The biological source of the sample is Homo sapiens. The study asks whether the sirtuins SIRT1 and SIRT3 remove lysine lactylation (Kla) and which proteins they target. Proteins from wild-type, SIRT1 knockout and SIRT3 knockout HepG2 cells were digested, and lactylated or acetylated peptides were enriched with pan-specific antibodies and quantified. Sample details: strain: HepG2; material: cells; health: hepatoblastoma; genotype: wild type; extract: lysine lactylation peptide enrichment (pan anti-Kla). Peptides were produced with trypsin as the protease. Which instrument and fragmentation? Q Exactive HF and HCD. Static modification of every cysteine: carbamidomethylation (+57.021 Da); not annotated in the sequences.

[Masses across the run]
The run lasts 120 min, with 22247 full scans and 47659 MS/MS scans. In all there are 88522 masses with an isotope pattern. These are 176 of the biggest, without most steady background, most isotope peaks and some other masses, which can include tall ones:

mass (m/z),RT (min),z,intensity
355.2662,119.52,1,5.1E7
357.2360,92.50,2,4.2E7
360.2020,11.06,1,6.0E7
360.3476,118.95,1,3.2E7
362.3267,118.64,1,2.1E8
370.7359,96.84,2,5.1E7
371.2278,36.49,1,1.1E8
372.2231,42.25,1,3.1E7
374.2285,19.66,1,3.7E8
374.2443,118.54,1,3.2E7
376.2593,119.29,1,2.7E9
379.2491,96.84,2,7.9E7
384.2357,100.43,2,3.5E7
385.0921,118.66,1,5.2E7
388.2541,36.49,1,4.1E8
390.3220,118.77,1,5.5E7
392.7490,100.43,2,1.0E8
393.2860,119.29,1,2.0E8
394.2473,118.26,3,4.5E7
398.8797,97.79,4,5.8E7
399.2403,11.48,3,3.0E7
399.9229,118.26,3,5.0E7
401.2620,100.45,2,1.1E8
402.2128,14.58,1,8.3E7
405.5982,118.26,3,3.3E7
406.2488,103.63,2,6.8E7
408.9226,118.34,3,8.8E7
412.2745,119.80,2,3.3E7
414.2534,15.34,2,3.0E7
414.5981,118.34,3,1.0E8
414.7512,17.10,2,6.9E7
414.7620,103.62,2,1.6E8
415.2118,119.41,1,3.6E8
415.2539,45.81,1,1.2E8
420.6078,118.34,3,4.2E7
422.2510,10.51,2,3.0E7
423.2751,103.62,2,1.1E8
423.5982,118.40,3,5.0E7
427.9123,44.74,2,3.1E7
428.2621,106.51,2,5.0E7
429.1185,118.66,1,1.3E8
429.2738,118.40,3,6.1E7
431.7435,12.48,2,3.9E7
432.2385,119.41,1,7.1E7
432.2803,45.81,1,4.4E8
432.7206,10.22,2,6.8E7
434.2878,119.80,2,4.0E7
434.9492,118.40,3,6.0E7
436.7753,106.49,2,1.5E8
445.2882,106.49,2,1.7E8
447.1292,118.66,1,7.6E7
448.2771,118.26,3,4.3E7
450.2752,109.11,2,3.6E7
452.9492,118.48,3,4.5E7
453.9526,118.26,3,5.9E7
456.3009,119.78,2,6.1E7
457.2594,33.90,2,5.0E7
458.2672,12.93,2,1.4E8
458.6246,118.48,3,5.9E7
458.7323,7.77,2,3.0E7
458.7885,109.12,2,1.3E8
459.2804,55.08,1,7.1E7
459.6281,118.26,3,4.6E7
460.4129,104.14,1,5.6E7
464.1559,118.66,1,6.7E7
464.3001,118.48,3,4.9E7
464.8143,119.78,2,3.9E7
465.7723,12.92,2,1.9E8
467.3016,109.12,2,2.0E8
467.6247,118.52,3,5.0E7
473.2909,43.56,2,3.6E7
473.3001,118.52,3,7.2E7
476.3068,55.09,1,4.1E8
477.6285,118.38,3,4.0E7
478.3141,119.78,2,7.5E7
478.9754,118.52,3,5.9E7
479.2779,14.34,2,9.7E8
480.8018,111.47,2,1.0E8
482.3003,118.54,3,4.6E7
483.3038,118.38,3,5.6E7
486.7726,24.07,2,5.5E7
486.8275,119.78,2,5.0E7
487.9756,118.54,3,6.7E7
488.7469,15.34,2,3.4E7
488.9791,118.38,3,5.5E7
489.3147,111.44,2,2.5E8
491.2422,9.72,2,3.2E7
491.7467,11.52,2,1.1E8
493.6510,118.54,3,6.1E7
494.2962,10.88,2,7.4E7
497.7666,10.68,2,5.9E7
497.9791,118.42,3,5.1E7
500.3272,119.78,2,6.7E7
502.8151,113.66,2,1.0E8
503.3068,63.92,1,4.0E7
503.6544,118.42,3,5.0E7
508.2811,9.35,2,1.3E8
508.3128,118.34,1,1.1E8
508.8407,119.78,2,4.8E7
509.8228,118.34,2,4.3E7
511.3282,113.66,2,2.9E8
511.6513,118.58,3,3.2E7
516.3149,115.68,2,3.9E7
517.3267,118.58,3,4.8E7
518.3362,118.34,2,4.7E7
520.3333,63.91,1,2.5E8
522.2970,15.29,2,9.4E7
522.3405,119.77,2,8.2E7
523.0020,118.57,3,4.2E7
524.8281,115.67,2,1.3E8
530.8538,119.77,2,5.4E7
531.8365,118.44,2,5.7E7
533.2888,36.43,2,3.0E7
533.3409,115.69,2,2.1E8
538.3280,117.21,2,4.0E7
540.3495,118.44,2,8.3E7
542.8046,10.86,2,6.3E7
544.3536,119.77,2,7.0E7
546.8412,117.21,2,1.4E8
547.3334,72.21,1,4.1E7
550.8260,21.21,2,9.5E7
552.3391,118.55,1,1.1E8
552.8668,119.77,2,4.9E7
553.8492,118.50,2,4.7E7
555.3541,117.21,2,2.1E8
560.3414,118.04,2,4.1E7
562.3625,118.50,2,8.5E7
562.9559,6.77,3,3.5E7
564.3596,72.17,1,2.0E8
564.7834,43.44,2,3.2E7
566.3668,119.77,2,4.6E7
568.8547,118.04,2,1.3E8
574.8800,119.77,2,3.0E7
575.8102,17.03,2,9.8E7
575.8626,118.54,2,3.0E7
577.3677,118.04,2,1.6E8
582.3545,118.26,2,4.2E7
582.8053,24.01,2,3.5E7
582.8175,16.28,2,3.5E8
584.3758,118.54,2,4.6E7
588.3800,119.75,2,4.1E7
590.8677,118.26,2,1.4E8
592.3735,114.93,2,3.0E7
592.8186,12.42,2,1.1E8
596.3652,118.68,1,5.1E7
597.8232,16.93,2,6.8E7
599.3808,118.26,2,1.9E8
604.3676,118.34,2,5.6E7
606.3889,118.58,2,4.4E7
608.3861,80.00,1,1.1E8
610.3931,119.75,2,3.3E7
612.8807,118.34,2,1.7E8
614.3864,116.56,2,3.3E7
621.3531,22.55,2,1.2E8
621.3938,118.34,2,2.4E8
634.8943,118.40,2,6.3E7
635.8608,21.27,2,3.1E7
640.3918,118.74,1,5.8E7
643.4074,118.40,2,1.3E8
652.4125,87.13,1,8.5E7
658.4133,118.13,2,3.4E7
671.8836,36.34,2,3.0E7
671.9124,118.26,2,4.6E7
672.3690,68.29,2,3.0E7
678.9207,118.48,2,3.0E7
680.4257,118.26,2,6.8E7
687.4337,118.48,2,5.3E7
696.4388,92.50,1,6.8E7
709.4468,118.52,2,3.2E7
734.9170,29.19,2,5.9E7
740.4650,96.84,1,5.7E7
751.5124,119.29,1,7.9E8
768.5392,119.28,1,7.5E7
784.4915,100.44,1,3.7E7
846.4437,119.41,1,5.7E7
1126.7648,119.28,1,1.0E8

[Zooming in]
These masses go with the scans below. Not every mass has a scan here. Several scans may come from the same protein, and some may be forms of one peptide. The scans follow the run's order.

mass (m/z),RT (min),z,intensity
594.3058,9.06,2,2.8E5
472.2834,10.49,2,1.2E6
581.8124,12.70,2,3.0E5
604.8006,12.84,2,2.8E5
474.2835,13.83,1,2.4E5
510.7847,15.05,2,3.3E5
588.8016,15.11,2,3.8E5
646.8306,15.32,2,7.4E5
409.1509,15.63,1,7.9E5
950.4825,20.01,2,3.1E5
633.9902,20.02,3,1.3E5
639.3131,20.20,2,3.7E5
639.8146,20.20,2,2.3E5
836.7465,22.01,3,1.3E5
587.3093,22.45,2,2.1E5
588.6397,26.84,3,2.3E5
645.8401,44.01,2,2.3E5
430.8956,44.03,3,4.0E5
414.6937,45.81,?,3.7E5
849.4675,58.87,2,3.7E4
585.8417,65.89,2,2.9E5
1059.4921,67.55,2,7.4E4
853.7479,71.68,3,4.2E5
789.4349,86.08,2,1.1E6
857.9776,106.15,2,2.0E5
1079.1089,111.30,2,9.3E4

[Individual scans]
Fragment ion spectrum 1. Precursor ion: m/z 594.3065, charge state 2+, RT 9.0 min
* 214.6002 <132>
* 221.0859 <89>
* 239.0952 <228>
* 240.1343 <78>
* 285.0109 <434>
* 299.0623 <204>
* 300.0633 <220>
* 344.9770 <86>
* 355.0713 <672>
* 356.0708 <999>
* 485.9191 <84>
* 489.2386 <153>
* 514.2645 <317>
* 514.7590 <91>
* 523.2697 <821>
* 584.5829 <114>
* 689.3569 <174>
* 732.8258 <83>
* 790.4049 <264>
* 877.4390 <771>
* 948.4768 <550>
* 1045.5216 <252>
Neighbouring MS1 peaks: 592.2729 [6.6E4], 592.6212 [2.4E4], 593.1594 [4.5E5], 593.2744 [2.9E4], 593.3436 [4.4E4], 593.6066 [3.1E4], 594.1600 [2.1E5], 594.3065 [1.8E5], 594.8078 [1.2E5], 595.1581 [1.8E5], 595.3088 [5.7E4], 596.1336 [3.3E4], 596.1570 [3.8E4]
Peaks accounted for:
ion	m/z
y9^2	523.2697
y7	877.4390
y8	948.4768
y9-18^2	514.2645
y6	790.4049
y9	1045.5216
y5	689.3569
y4	489.2386
y9-17^2	514.7590
b3	240.1343
Assignment: AAPASTK[+72.0211]QADR
How sure: highly likely, 90%

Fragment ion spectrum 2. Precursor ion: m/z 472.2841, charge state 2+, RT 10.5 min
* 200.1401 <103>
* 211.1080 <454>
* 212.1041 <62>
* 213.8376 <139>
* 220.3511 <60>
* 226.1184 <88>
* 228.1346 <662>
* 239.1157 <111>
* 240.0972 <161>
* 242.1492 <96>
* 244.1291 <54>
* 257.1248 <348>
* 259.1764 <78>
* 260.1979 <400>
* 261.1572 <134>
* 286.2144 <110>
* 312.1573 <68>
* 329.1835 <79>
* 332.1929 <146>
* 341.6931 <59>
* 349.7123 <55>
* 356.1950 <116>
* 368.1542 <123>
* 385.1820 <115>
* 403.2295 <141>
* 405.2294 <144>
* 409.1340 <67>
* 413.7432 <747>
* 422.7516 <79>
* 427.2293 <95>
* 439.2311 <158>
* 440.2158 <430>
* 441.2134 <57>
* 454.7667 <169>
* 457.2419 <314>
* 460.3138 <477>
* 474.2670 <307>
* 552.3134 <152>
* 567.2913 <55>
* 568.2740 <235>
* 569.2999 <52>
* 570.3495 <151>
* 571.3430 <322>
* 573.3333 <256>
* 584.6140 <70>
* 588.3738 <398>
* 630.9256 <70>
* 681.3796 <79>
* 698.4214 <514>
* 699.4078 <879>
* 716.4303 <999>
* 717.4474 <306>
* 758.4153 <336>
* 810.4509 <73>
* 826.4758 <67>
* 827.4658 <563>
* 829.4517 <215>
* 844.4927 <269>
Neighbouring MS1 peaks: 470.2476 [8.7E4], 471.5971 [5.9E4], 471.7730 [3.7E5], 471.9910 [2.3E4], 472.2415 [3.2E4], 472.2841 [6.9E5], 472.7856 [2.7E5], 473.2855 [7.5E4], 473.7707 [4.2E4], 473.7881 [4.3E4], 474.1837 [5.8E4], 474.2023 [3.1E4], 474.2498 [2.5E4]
Peaks accounted for:
ion	m/z
y5	716.4303
y5-17	699.4078
b2	228.1346
y6-17	827.4658
y3	460.3138
b2-17	211.1080
y2	260.1979
y4	588.3738
internal QQ	257.1248
y4-17	571.3430
internal QQK[+72.0211]	457.2419
y6	844.4927
b3	356.1950
internal QQQ	385.1820
a2	200.1401
internal QK[+72.0211]	329.1835
y6^2	422.7516
Assignment: VQQQK[+72.0211]LK
How sure: more likely than not, 75%

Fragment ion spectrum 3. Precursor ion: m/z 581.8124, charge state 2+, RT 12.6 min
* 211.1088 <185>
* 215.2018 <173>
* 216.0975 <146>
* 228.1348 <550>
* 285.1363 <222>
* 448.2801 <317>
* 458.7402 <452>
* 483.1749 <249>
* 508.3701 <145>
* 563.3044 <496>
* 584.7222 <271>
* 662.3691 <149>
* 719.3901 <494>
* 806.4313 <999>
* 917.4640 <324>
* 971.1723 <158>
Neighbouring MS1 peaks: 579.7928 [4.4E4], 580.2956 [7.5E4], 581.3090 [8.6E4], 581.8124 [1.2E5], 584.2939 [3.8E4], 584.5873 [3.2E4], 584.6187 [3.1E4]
Peaks accounted for:
ion	m/z
y7	806.4313
b3	228.1348
y4	563.3044
y6	719.3901
y8-18^2	458.7402
y8-17	917.4640
y3	448.2801
y5	662.3691
internal QS	216.0975
Assignment: GAVQSGVDK[+72.0211]TK at M+1
How sure: more likely than not, 70%
Runners-up: GAVQSGVDKTK[+72.0211] at M+1 - less likely, 5%
Localization is not certain.

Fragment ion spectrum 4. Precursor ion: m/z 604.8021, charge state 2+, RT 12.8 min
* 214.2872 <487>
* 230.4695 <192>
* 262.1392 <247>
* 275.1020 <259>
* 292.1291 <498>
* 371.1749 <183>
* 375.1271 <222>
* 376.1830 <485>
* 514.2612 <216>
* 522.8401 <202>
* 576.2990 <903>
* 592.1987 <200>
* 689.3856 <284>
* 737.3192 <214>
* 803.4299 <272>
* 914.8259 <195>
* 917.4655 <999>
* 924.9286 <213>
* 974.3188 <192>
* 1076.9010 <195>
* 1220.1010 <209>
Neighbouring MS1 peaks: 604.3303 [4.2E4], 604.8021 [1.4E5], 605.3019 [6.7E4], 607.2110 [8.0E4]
Peaks accounted for:
ion	m/z
y7	917.4655
y4	576.2990
b2	292.1291
y3	376.1830
y5	689.3856
y6	803.4299
b2-17	275.1020
y2	262.1392
y8-18^2	514.2612
Assignment: YQNNIK[+72.0211]NDK
How sure: highly likely, 90%

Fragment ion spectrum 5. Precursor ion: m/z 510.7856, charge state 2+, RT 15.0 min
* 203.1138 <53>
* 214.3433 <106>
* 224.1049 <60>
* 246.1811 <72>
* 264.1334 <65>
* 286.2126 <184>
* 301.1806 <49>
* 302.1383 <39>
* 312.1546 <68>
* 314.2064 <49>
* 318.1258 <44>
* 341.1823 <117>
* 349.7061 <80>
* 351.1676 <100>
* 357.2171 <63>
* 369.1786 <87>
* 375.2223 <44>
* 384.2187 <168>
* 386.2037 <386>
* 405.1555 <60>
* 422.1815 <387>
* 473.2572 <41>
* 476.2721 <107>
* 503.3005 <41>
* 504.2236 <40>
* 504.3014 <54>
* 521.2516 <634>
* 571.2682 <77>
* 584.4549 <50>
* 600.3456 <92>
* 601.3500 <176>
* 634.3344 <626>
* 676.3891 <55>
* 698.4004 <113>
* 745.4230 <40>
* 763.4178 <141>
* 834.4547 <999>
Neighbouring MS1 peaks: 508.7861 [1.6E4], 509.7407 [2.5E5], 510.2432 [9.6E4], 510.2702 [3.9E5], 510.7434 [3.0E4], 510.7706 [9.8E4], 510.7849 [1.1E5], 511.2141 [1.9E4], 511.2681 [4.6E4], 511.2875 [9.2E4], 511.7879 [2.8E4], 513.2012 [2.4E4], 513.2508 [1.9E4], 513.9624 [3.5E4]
Peaks accounted for:
ion	m/z
y7	834.4547
y6	763.4178
y4	476.2721
y2	246.1811
y3-18	357.2171
y5	676.3891
y3	375.2223
Assignment: SVASK[+72.0211]TEVK
How sure: highly likely, 90%

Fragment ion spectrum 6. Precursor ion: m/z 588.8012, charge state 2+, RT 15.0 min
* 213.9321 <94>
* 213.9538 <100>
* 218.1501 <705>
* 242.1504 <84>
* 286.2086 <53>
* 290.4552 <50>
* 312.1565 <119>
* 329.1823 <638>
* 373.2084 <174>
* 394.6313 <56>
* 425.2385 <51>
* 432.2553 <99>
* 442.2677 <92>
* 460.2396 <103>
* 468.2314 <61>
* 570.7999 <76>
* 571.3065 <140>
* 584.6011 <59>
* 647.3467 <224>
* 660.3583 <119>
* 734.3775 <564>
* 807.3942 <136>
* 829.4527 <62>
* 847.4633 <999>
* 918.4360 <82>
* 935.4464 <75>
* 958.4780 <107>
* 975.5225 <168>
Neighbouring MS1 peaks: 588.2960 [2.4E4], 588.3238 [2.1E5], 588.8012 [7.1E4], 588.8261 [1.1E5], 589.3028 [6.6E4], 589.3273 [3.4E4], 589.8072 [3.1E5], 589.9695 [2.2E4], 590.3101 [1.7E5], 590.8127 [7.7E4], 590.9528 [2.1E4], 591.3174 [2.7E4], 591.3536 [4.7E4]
Peaks accounted for:
ion	m/z
y3	373.2084
y6	807.3942
y5	660.3583
y4	460.2396
b3	242.1504
y7	935.4464
y7^2	468.2314
Assignment: AGLQM[+15.9949]K[+72.0211]SPEK
How sure: highly likely, 90%

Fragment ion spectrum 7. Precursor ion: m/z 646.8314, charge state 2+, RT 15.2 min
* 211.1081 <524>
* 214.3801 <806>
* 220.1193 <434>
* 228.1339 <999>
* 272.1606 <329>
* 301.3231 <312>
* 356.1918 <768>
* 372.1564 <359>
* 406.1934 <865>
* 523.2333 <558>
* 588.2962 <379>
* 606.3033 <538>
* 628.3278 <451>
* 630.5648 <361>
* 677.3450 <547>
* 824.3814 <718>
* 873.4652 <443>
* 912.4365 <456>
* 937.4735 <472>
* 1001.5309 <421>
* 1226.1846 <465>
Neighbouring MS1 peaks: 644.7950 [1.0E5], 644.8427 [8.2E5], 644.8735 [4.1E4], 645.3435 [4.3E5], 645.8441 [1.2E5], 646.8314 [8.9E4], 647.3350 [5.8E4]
Peaks accounted for:
ion	m/z
b2	228.1339
y4	406.1934
b3	356.1918
y7	824.3814
y6	677.3450
y5	606.3033
b2-17	211.1081
y8	937.4735
y8-64	873.4652
y9-64	1001.5309
y5-18	588.2962
internal AK[+72.0211]	272.1606
Assignment: VQQLM[+15.9949]AK[+72.0211]GSDK
How sure: highly likely, 90%

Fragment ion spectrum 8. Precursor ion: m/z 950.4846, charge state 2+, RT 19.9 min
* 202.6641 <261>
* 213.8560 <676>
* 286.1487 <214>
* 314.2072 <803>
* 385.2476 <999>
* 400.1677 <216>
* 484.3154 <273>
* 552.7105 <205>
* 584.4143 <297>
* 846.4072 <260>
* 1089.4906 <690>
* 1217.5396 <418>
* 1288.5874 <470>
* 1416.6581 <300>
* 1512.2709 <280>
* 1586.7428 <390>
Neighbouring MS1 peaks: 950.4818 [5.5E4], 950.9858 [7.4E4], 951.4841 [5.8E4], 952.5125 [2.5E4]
Peaks accounted for:
ion	m/z
b3	385.2476
b2	314.2072
y10	1089.4906
y12	1288.5874
y11	1217.5396
y15	1586.7428
y13	1416.6581
b4	484.3154
y7	846.4072
y2-17	286.1487
Assignment: LK[+72.0211]AVQAQGGESQQEAQR
How sure: about even, 40%

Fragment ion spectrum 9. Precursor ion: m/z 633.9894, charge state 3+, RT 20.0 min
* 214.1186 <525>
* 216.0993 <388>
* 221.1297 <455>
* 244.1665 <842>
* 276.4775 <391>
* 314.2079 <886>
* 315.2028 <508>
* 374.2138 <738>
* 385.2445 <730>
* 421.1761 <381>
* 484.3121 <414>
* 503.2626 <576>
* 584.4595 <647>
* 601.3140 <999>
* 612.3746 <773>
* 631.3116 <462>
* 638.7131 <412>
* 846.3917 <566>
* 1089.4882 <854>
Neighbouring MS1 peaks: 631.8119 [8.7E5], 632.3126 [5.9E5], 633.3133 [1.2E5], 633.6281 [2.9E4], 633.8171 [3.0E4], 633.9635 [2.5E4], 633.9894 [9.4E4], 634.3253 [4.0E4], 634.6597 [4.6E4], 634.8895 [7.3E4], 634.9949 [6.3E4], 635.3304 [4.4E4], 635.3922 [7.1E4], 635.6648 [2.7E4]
Peaks accounted for:
ion	m/z
b2	314.2079
y10	1089.4882
b5	612.3746
y3	374.2138
b3	385.2445
y4	503.2626
y7	846.3917
y5	631.3116
b4	484.3121
internal SQ	216.0993
Assignment: LK[+72.0211]AVQAQGGESQQEAQR
How sure: highly likely, 90%

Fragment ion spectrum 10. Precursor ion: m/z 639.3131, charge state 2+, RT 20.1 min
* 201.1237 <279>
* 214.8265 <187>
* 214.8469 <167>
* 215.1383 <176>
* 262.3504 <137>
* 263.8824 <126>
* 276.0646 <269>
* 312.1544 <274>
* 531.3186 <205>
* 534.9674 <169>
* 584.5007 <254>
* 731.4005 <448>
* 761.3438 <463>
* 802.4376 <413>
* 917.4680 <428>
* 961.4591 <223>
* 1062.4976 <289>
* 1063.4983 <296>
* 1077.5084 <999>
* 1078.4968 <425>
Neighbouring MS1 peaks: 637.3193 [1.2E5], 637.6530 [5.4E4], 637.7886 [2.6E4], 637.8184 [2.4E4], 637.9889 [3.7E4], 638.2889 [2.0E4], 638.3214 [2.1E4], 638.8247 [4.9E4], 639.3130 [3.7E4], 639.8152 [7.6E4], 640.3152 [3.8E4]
Peaks accounted for:
ion	m/z
y9	1077.5084
y6	731.4005
y8	917.4680
y7	802.4376
b2	201.1237
internal CD	276.0646
y4	531.3186
Assignment: TVCDAAEK[+72.0211]GVR
How sure: more likely than not, 70%

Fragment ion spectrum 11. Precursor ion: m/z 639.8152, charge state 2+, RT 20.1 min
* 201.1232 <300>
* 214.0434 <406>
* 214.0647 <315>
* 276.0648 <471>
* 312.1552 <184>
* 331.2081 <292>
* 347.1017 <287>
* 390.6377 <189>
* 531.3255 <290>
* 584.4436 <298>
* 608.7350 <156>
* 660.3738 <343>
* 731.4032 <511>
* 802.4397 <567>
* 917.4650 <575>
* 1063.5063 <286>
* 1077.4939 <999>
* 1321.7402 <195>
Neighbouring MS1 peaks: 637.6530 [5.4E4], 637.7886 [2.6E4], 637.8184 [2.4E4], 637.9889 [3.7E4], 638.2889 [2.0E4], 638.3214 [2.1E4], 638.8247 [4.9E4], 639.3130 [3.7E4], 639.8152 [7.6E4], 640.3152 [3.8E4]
Peaks accounted for:
ion	m/z
y9	1077.4939
y8	917.4650
y7	802.4397
y6	731.4032
internal CD	276.0648
y5	660.3738
b2	201.1232
y3	331.2081
y4	531.3255
internal CDA	347.1017
Assignment: TVCDAAEK[+72.0211]GVR at M+1
How sure: highly likely, 90%

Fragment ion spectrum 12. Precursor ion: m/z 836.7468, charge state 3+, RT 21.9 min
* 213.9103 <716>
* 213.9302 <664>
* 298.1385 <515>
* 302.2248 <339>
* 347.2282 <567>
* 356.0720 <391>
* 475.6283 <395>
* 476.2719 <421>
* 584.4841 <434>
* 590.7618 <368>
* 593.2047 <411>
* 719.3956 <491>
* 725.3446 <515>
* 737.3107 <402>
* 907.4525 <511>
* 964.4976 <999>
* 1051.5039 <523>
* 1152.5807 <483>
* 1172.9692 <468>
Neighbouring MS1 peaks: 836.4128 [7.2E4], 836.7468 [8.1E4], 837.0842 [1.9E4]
Peaks accounted for:
ion	m/z
y9	964.4976
y2	347.2282
internal PEA	298.1385
y6	719.3956
y11	1152.5807
y3	476.2719
Assignment: NEKPTQSVSSPEATSGSTGSVEK[+72.0211]K at M+1
How sure: less likely, 35%

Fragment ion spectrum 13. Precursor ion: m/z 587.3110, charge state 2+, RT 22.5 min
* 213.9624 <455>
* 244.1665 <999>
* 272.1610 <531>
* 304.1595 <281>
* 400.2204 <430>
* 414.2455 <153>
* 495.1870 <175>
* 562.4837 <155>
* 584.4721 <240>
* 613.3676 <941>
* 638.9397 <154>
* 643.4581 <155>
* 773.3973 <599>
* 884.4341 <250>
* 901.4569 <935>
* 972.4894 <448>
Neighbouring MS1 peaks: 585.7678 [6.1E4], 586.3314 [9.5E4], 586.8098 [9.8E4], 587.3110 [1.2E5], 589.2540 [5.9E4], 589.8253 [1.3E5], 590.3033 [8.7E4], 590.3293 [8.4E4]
Peaks accounted for:
ion	m/z
a2	244.1665
y5	613.3676
y7	901.4569
y6	773.3973
b2	272.1610
y8	972.4894
b3	400.2204
y2	304.1595
y7-17	884.4341
Assignment: K[+72.0211]AQCPIVER at M+1
How sure: highly likely, 90%

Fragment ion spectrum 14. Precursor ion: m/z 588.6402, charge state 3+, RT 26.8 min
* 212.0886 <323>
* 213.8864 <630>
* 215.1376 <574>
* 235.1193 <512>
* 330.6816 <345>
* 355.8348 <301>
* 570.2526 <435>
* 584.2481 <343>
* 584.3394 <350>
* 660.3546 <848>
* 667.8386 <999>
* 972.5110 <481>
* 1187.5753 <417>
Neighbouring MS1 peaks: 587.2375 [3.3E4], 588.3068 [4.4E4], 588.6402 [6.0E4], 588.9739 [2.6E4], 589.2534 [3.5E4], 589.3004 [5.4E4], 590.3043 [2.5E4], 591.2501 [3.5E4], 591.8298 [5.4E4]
Peaks accounted for:
ion	m/z
y12^2	667.8386
y5	660.3546
internal PH	235.1193
y9	972.5110
y5^2	330.6816
Assignment: VSLEPHQGPGTPESK[+72.0211]K at M+1
How sure: less likely, 35%

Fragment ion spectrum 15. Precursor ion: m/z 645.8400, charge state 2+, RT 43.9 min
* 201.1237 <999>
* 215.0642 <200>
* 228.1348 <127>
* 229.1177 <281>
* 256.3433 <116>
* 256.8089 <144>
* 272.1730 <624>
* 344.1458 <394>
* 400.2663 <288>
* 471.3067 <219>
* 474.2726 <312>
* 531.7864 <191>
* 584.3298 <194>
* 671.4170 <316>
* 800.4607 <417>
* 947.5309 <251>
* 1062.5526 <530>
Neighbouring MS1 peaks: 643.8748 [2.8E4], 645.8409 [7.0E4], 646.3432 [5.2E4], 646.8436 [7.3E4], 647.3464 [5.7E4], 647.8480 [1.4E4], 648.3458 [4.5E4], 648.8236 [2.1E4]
Peaks accounted for:
ion	m/z
a2	201.1237
y2	272.1730
y8	1062.5526
y6	800.4607
b3	344.1458
y5	671.4170
y7^2	474.2726
y3	400.2663
b2	229.1177
y7	947.5309
y4	471.3067
y8^2	531.7864
Assignment: DLDFEK[+72.0211]AKPR
How sure: highly likely, 90%

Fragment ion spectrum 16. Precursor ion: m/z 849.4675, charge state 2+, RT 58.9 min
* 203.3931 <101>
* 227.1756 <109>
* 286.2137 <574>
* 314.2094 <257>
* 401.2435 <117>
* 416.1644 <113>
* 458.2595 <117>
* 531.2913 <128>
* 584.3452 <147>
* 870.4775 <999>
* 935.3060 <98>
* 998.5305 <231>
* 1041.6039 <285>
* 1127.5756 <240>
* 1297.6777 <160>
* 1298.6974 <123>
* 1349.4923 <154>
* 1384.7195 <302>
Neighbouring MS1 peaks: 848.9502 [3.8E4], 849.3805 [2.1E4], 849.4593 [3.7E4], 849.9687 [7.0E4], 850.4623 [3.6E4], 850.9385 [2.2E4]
Peaks accounted for:
ion	m/z
y8	870.4775
a2	286.2137
y13	1384.7195
b2	314.2094
y10	1127.5756
y9	998.5305
y12	1297.6777
b3	401.2435
b4	458.2595
Assignment: K[+72.0211]LSGLEQPQGALQTR
How sure: about even, 40%

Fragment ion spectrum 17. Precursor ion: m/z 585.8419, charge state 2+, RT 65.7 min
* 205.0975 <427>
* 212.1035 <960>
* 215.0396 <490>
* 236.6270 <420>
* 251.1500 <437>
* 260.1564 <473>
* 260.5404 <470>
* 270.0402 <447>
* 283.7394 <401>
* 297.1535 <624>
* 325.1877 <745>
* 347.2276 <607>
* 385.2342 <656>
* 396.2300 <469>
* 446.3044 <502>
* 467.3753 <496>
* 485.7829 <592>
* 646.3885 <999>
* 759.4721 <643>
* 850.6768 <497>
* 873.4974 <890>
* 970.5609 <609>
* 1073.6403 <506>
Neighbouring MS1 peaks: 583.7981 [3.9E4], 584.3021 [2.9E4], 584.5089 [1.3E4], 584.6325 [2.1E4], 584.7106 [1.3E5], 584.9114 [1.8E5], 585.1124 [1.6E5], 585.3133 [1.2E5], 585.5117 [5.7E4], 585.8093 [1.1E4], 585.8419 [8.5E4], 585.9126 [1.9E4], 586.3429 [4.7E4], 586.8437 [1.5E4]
Peaks accounted for:
ion	m/z
y5	646.3885
y7	873.4974
internal IPN	325.1877
y6	759.4721
y8	970.5609
y2	347.2276
y8^2	485.7829
y3	446.3044
Assignment: SIPNLAEVK[+72.0211]K
How sure: more likely than not, 80%
Runners-up: SIPNLAEVKK[+72.0211] - less likely, 10%
Localization is not certain.

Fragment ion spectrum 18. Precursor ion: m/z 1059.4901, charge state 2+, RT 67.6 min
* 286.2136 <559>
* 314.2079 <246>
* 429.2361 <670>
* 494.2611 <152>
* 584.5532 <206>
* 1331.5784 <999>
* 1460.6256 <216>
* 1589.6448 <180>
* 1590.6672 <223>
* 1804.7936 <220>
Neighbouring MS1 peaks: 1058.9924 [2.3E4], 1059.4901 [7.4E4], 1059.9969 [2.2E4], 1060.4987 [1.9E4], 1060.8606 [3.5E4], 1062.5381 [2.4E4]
Peaks accounted for:
ion	m/z
y12	1331.5784
b3	429.2361
a2	286.2136
b2	314.2079
y13	1460.6256
y14	1589.6448
Assignment: K[+72.0211]LDVEEPDSANSSFYSTR at M+1
How sure: about even, 40%

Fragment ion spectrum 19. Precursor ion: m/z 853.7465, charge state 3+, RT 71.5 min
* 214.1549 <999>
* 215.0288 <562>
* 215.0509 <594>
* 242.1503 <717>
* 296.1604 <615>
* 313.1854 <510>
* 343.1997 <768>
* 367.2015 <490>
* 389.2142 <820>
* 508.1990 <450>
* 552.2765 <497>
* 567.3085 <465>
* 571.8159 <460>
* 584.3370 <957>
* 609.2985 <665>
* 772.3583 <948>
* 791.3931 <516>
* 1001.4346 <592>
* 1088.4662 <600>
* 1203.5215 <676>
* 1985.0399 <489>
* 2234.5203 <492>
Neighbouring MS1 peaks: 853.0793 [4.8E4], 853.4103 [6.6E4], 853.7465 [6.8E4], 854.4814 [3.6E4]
Peaks accounted for:
ion	m/z
a2	214.1549
b5	584.3370
y7	772.3583
y4	389.2142
internal AAK[+72.0211]	343.1997
b2	242.1503
y6	609.2985
b3-17	296.1604
y10	1088.4662
y9	1001.4346
b3	313.1854
y5	552.2765
b4-17	367.2015
b5-17	567.3085
Assignment: QIAAK[+72.0211]IGGDAGTSLNSNDYGYGGQK at M+2
How sure: about even, 40%

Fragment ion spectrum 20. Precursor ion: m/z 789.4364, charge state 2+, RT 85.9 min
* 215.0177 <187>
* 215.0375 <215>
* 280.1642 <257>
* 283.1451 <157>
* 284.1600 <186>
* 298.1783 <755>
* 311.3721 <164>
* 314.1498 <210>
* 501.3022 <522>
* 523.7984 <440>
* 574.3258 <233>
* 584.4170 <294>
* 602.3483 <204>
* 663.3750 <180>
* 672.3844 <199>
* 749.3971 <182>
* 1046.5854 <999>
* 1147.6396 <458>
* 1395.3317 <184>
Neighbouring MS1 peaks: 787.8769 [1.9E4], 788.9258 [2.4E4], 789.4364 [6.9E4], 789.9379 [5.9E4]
Peaks accounted for:
ion	m/z
y9	1046.5854
internal PK[+72.0211]	298.1783
y5	501.3022
y10	1147.6396
y9^2	523.7984
y10^2	574.3258
b3-18	314.1498
y6	602.3483
y12^2	672.3844
internal SPV	284.1600
y12-18^2	663.3750
Assignment: FSPVTPK[+72.0211]FTPVASK
How sure: about even, 40%

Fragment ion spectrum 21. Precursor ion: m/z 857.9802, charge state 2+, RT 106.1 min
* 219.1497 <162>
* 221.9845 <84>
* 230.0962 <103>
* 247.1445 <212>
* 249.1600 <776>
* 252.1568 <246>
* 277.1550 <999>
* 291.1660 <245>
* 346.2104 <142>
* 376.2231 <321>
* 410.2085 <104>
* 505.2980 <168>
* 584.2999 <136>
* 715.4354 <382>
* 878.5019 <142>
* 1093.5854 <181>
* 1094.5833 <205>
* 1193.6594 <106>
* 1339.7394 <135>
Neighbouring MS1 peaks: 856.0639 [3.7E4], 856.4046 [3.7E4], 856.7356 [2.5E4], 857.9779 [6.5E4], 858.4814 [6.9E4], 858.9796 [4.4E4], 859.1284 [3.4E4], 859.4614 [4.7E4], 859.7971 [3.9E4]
Peaks accounted for:
ion	m/z
b2	277.1550
a2	249.1600
y7	715.4354
b3	376.2231
y3	291.1660
internal VF	247.1445
y10 iso1	1094.5833
y10	1093.5854
y5	505.2980
internal VF-28	219.1497
internal VFV	346.2104
y8	878.5019
Assignment: YIVFVTNYPLTISGK
How sure: almost certain, 99%

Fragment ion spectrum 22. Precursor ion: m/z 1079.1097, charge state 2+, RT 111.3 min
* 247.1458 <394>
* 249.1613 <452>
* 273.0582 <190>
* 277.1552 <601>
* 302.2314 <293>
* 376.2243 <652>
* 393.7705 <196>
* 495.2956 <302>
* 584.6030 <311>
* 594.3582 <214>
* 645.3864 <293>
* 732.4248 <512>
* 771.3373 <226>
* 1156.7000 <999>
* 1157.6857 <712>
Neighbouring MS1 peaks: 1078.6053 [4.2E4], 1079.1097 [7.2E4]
Peaks accounted for:
ion	m/z
y10	1156.7000
b3	376.2243
b2	277.1552
y6	732.4248
a2	249.1613
internal VF	247.1458
y5	645.3864
Assignment: YIVFVTNYPLTISGK[+72.0211]IQK at M+1
How sure: about even, 40%

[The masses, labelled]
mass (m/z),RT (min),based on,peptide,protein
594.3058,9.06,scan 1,AAPASTK[+72.0211]QADR,NUMA1
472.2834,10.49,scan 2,VQQQK[+72.0211]LK (uncertain),"NUMA1 (or a close relative), if the peptide is right"
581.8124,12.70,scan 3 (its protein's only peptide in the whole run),GAVQSGVDK[+72.0211]TK at M+1 (uncertain),"PLIN3, if the peptide is right (rests on one peptide)"
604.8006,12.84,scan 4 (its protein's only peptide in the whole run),YQNNIK[+72.0211]NDK,PRIM1 (rests on one peptide)
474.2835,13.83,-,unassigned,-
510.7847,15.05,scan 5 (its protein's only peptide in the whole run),SVASK[+72.0211]TEVK,NSD3 (rests on one peptide)
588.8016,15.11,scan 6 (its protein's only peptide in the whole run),AGLQM[+15.9949]K[+72.0211]SPEK,PYGO2 (rests on one peptide)
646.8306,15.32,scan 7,VQQLM[+15.9949]AK[+72.0211]GSDK,EIF4G1
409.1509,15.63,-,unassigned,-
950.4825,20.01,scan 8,LK[+72.0211]AVQAQGGESQQEAQR (only a guess),"NUMA1, if the peptide is right"
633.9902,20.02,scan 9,LK[+72.0211]AVQAQGGESQQEAQR,NUMA1
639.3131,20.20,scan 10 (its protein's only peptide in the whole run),TVCDAAEK[+72.0211]GVR (uncertain),"PLIN3, if the peptide is right (rests on one peptide)"
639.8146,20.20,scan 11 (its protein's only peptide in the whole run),TVCDAAEK[+72.0211]GVR at M+1,PLIN3 (rests on one peptide)
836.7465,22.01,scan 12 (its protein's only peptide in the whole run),NEKPTQSVSSPEATSGSTGSVEK[+72.0211]K at M+1 (only a guess),"NSD3, if the peptide is right (rests on one peptide)"
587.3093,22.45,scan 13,K[+72.0211]AQCPIVER at M+1,RPS5
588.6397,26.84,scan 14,VSLEPHQGPGTPESK[+72.0211]K at M+1 (only a guess),"NUMA1, if the peptide is right"
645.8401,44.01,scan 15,DLDFEK[+72.0211]AKPR,EIF4G1 (or a close relative)
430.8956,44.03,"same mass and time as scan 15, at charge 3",DLDFEK[+72.0211]AKPR,EIF4G1 (or a close relative)
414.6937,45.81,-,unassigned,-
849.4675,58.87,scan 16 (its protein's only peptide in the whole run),K[+72.0211]LSGLEQPQGALQTR (only a guess),"WDR74, if the peptide is right (rests on one peptide)"
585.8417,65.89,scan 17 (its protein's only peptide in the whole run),SIPNLAEVK[+72.0211]K (site uncertain),HDAC6 (rests on one peptide)
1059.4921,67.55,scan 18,K[+72.0211]LDVEEPDSANSSFYSTR at M+1 (only a guess),"NUMA1, if the peptide is right"
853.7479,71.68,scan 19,QIAAK[+72.0211]IGGDAGTSLNSNDYGYGGQK at M+2 (only a guess),"FUBP1, if the peptide is right"
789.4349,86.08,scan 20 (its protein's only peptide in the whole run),FSPVTPK[+72.0211]FTPVASK (only a guess),"ZYX, if the peptide is right (rests on one peptide)"
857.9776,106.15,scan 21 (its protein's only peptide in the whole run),YIVFVTNYPLTISGK,ACSF2 (rests on one peptide)
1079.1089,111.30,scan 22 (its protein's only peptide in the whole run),YIVFVTNYPLTISGK[+72.0211]IQK at M+1 (only a guess),"ACSF2, if the peptide is right (rests on one peptide)"

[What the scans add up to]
- Scans 1 and 9: 2 peptides of Nuclear mitotic apparatus protein 1 (NUMA1, Q14980). These scans cover residues 1572-1588 and 2034-2044 of its 2115 residues. Scans 2, 8, 14 and 18 may belong here too.
- Scans 7 and 15: 2 peptides of Eukaryotic translation initiation factor 4 gamma 1 (EIF4G1, Q04637). These scans cover residues 945-954 and 1020-1030 of its 1599 residues. 1 of the peptides could also come from a close relative.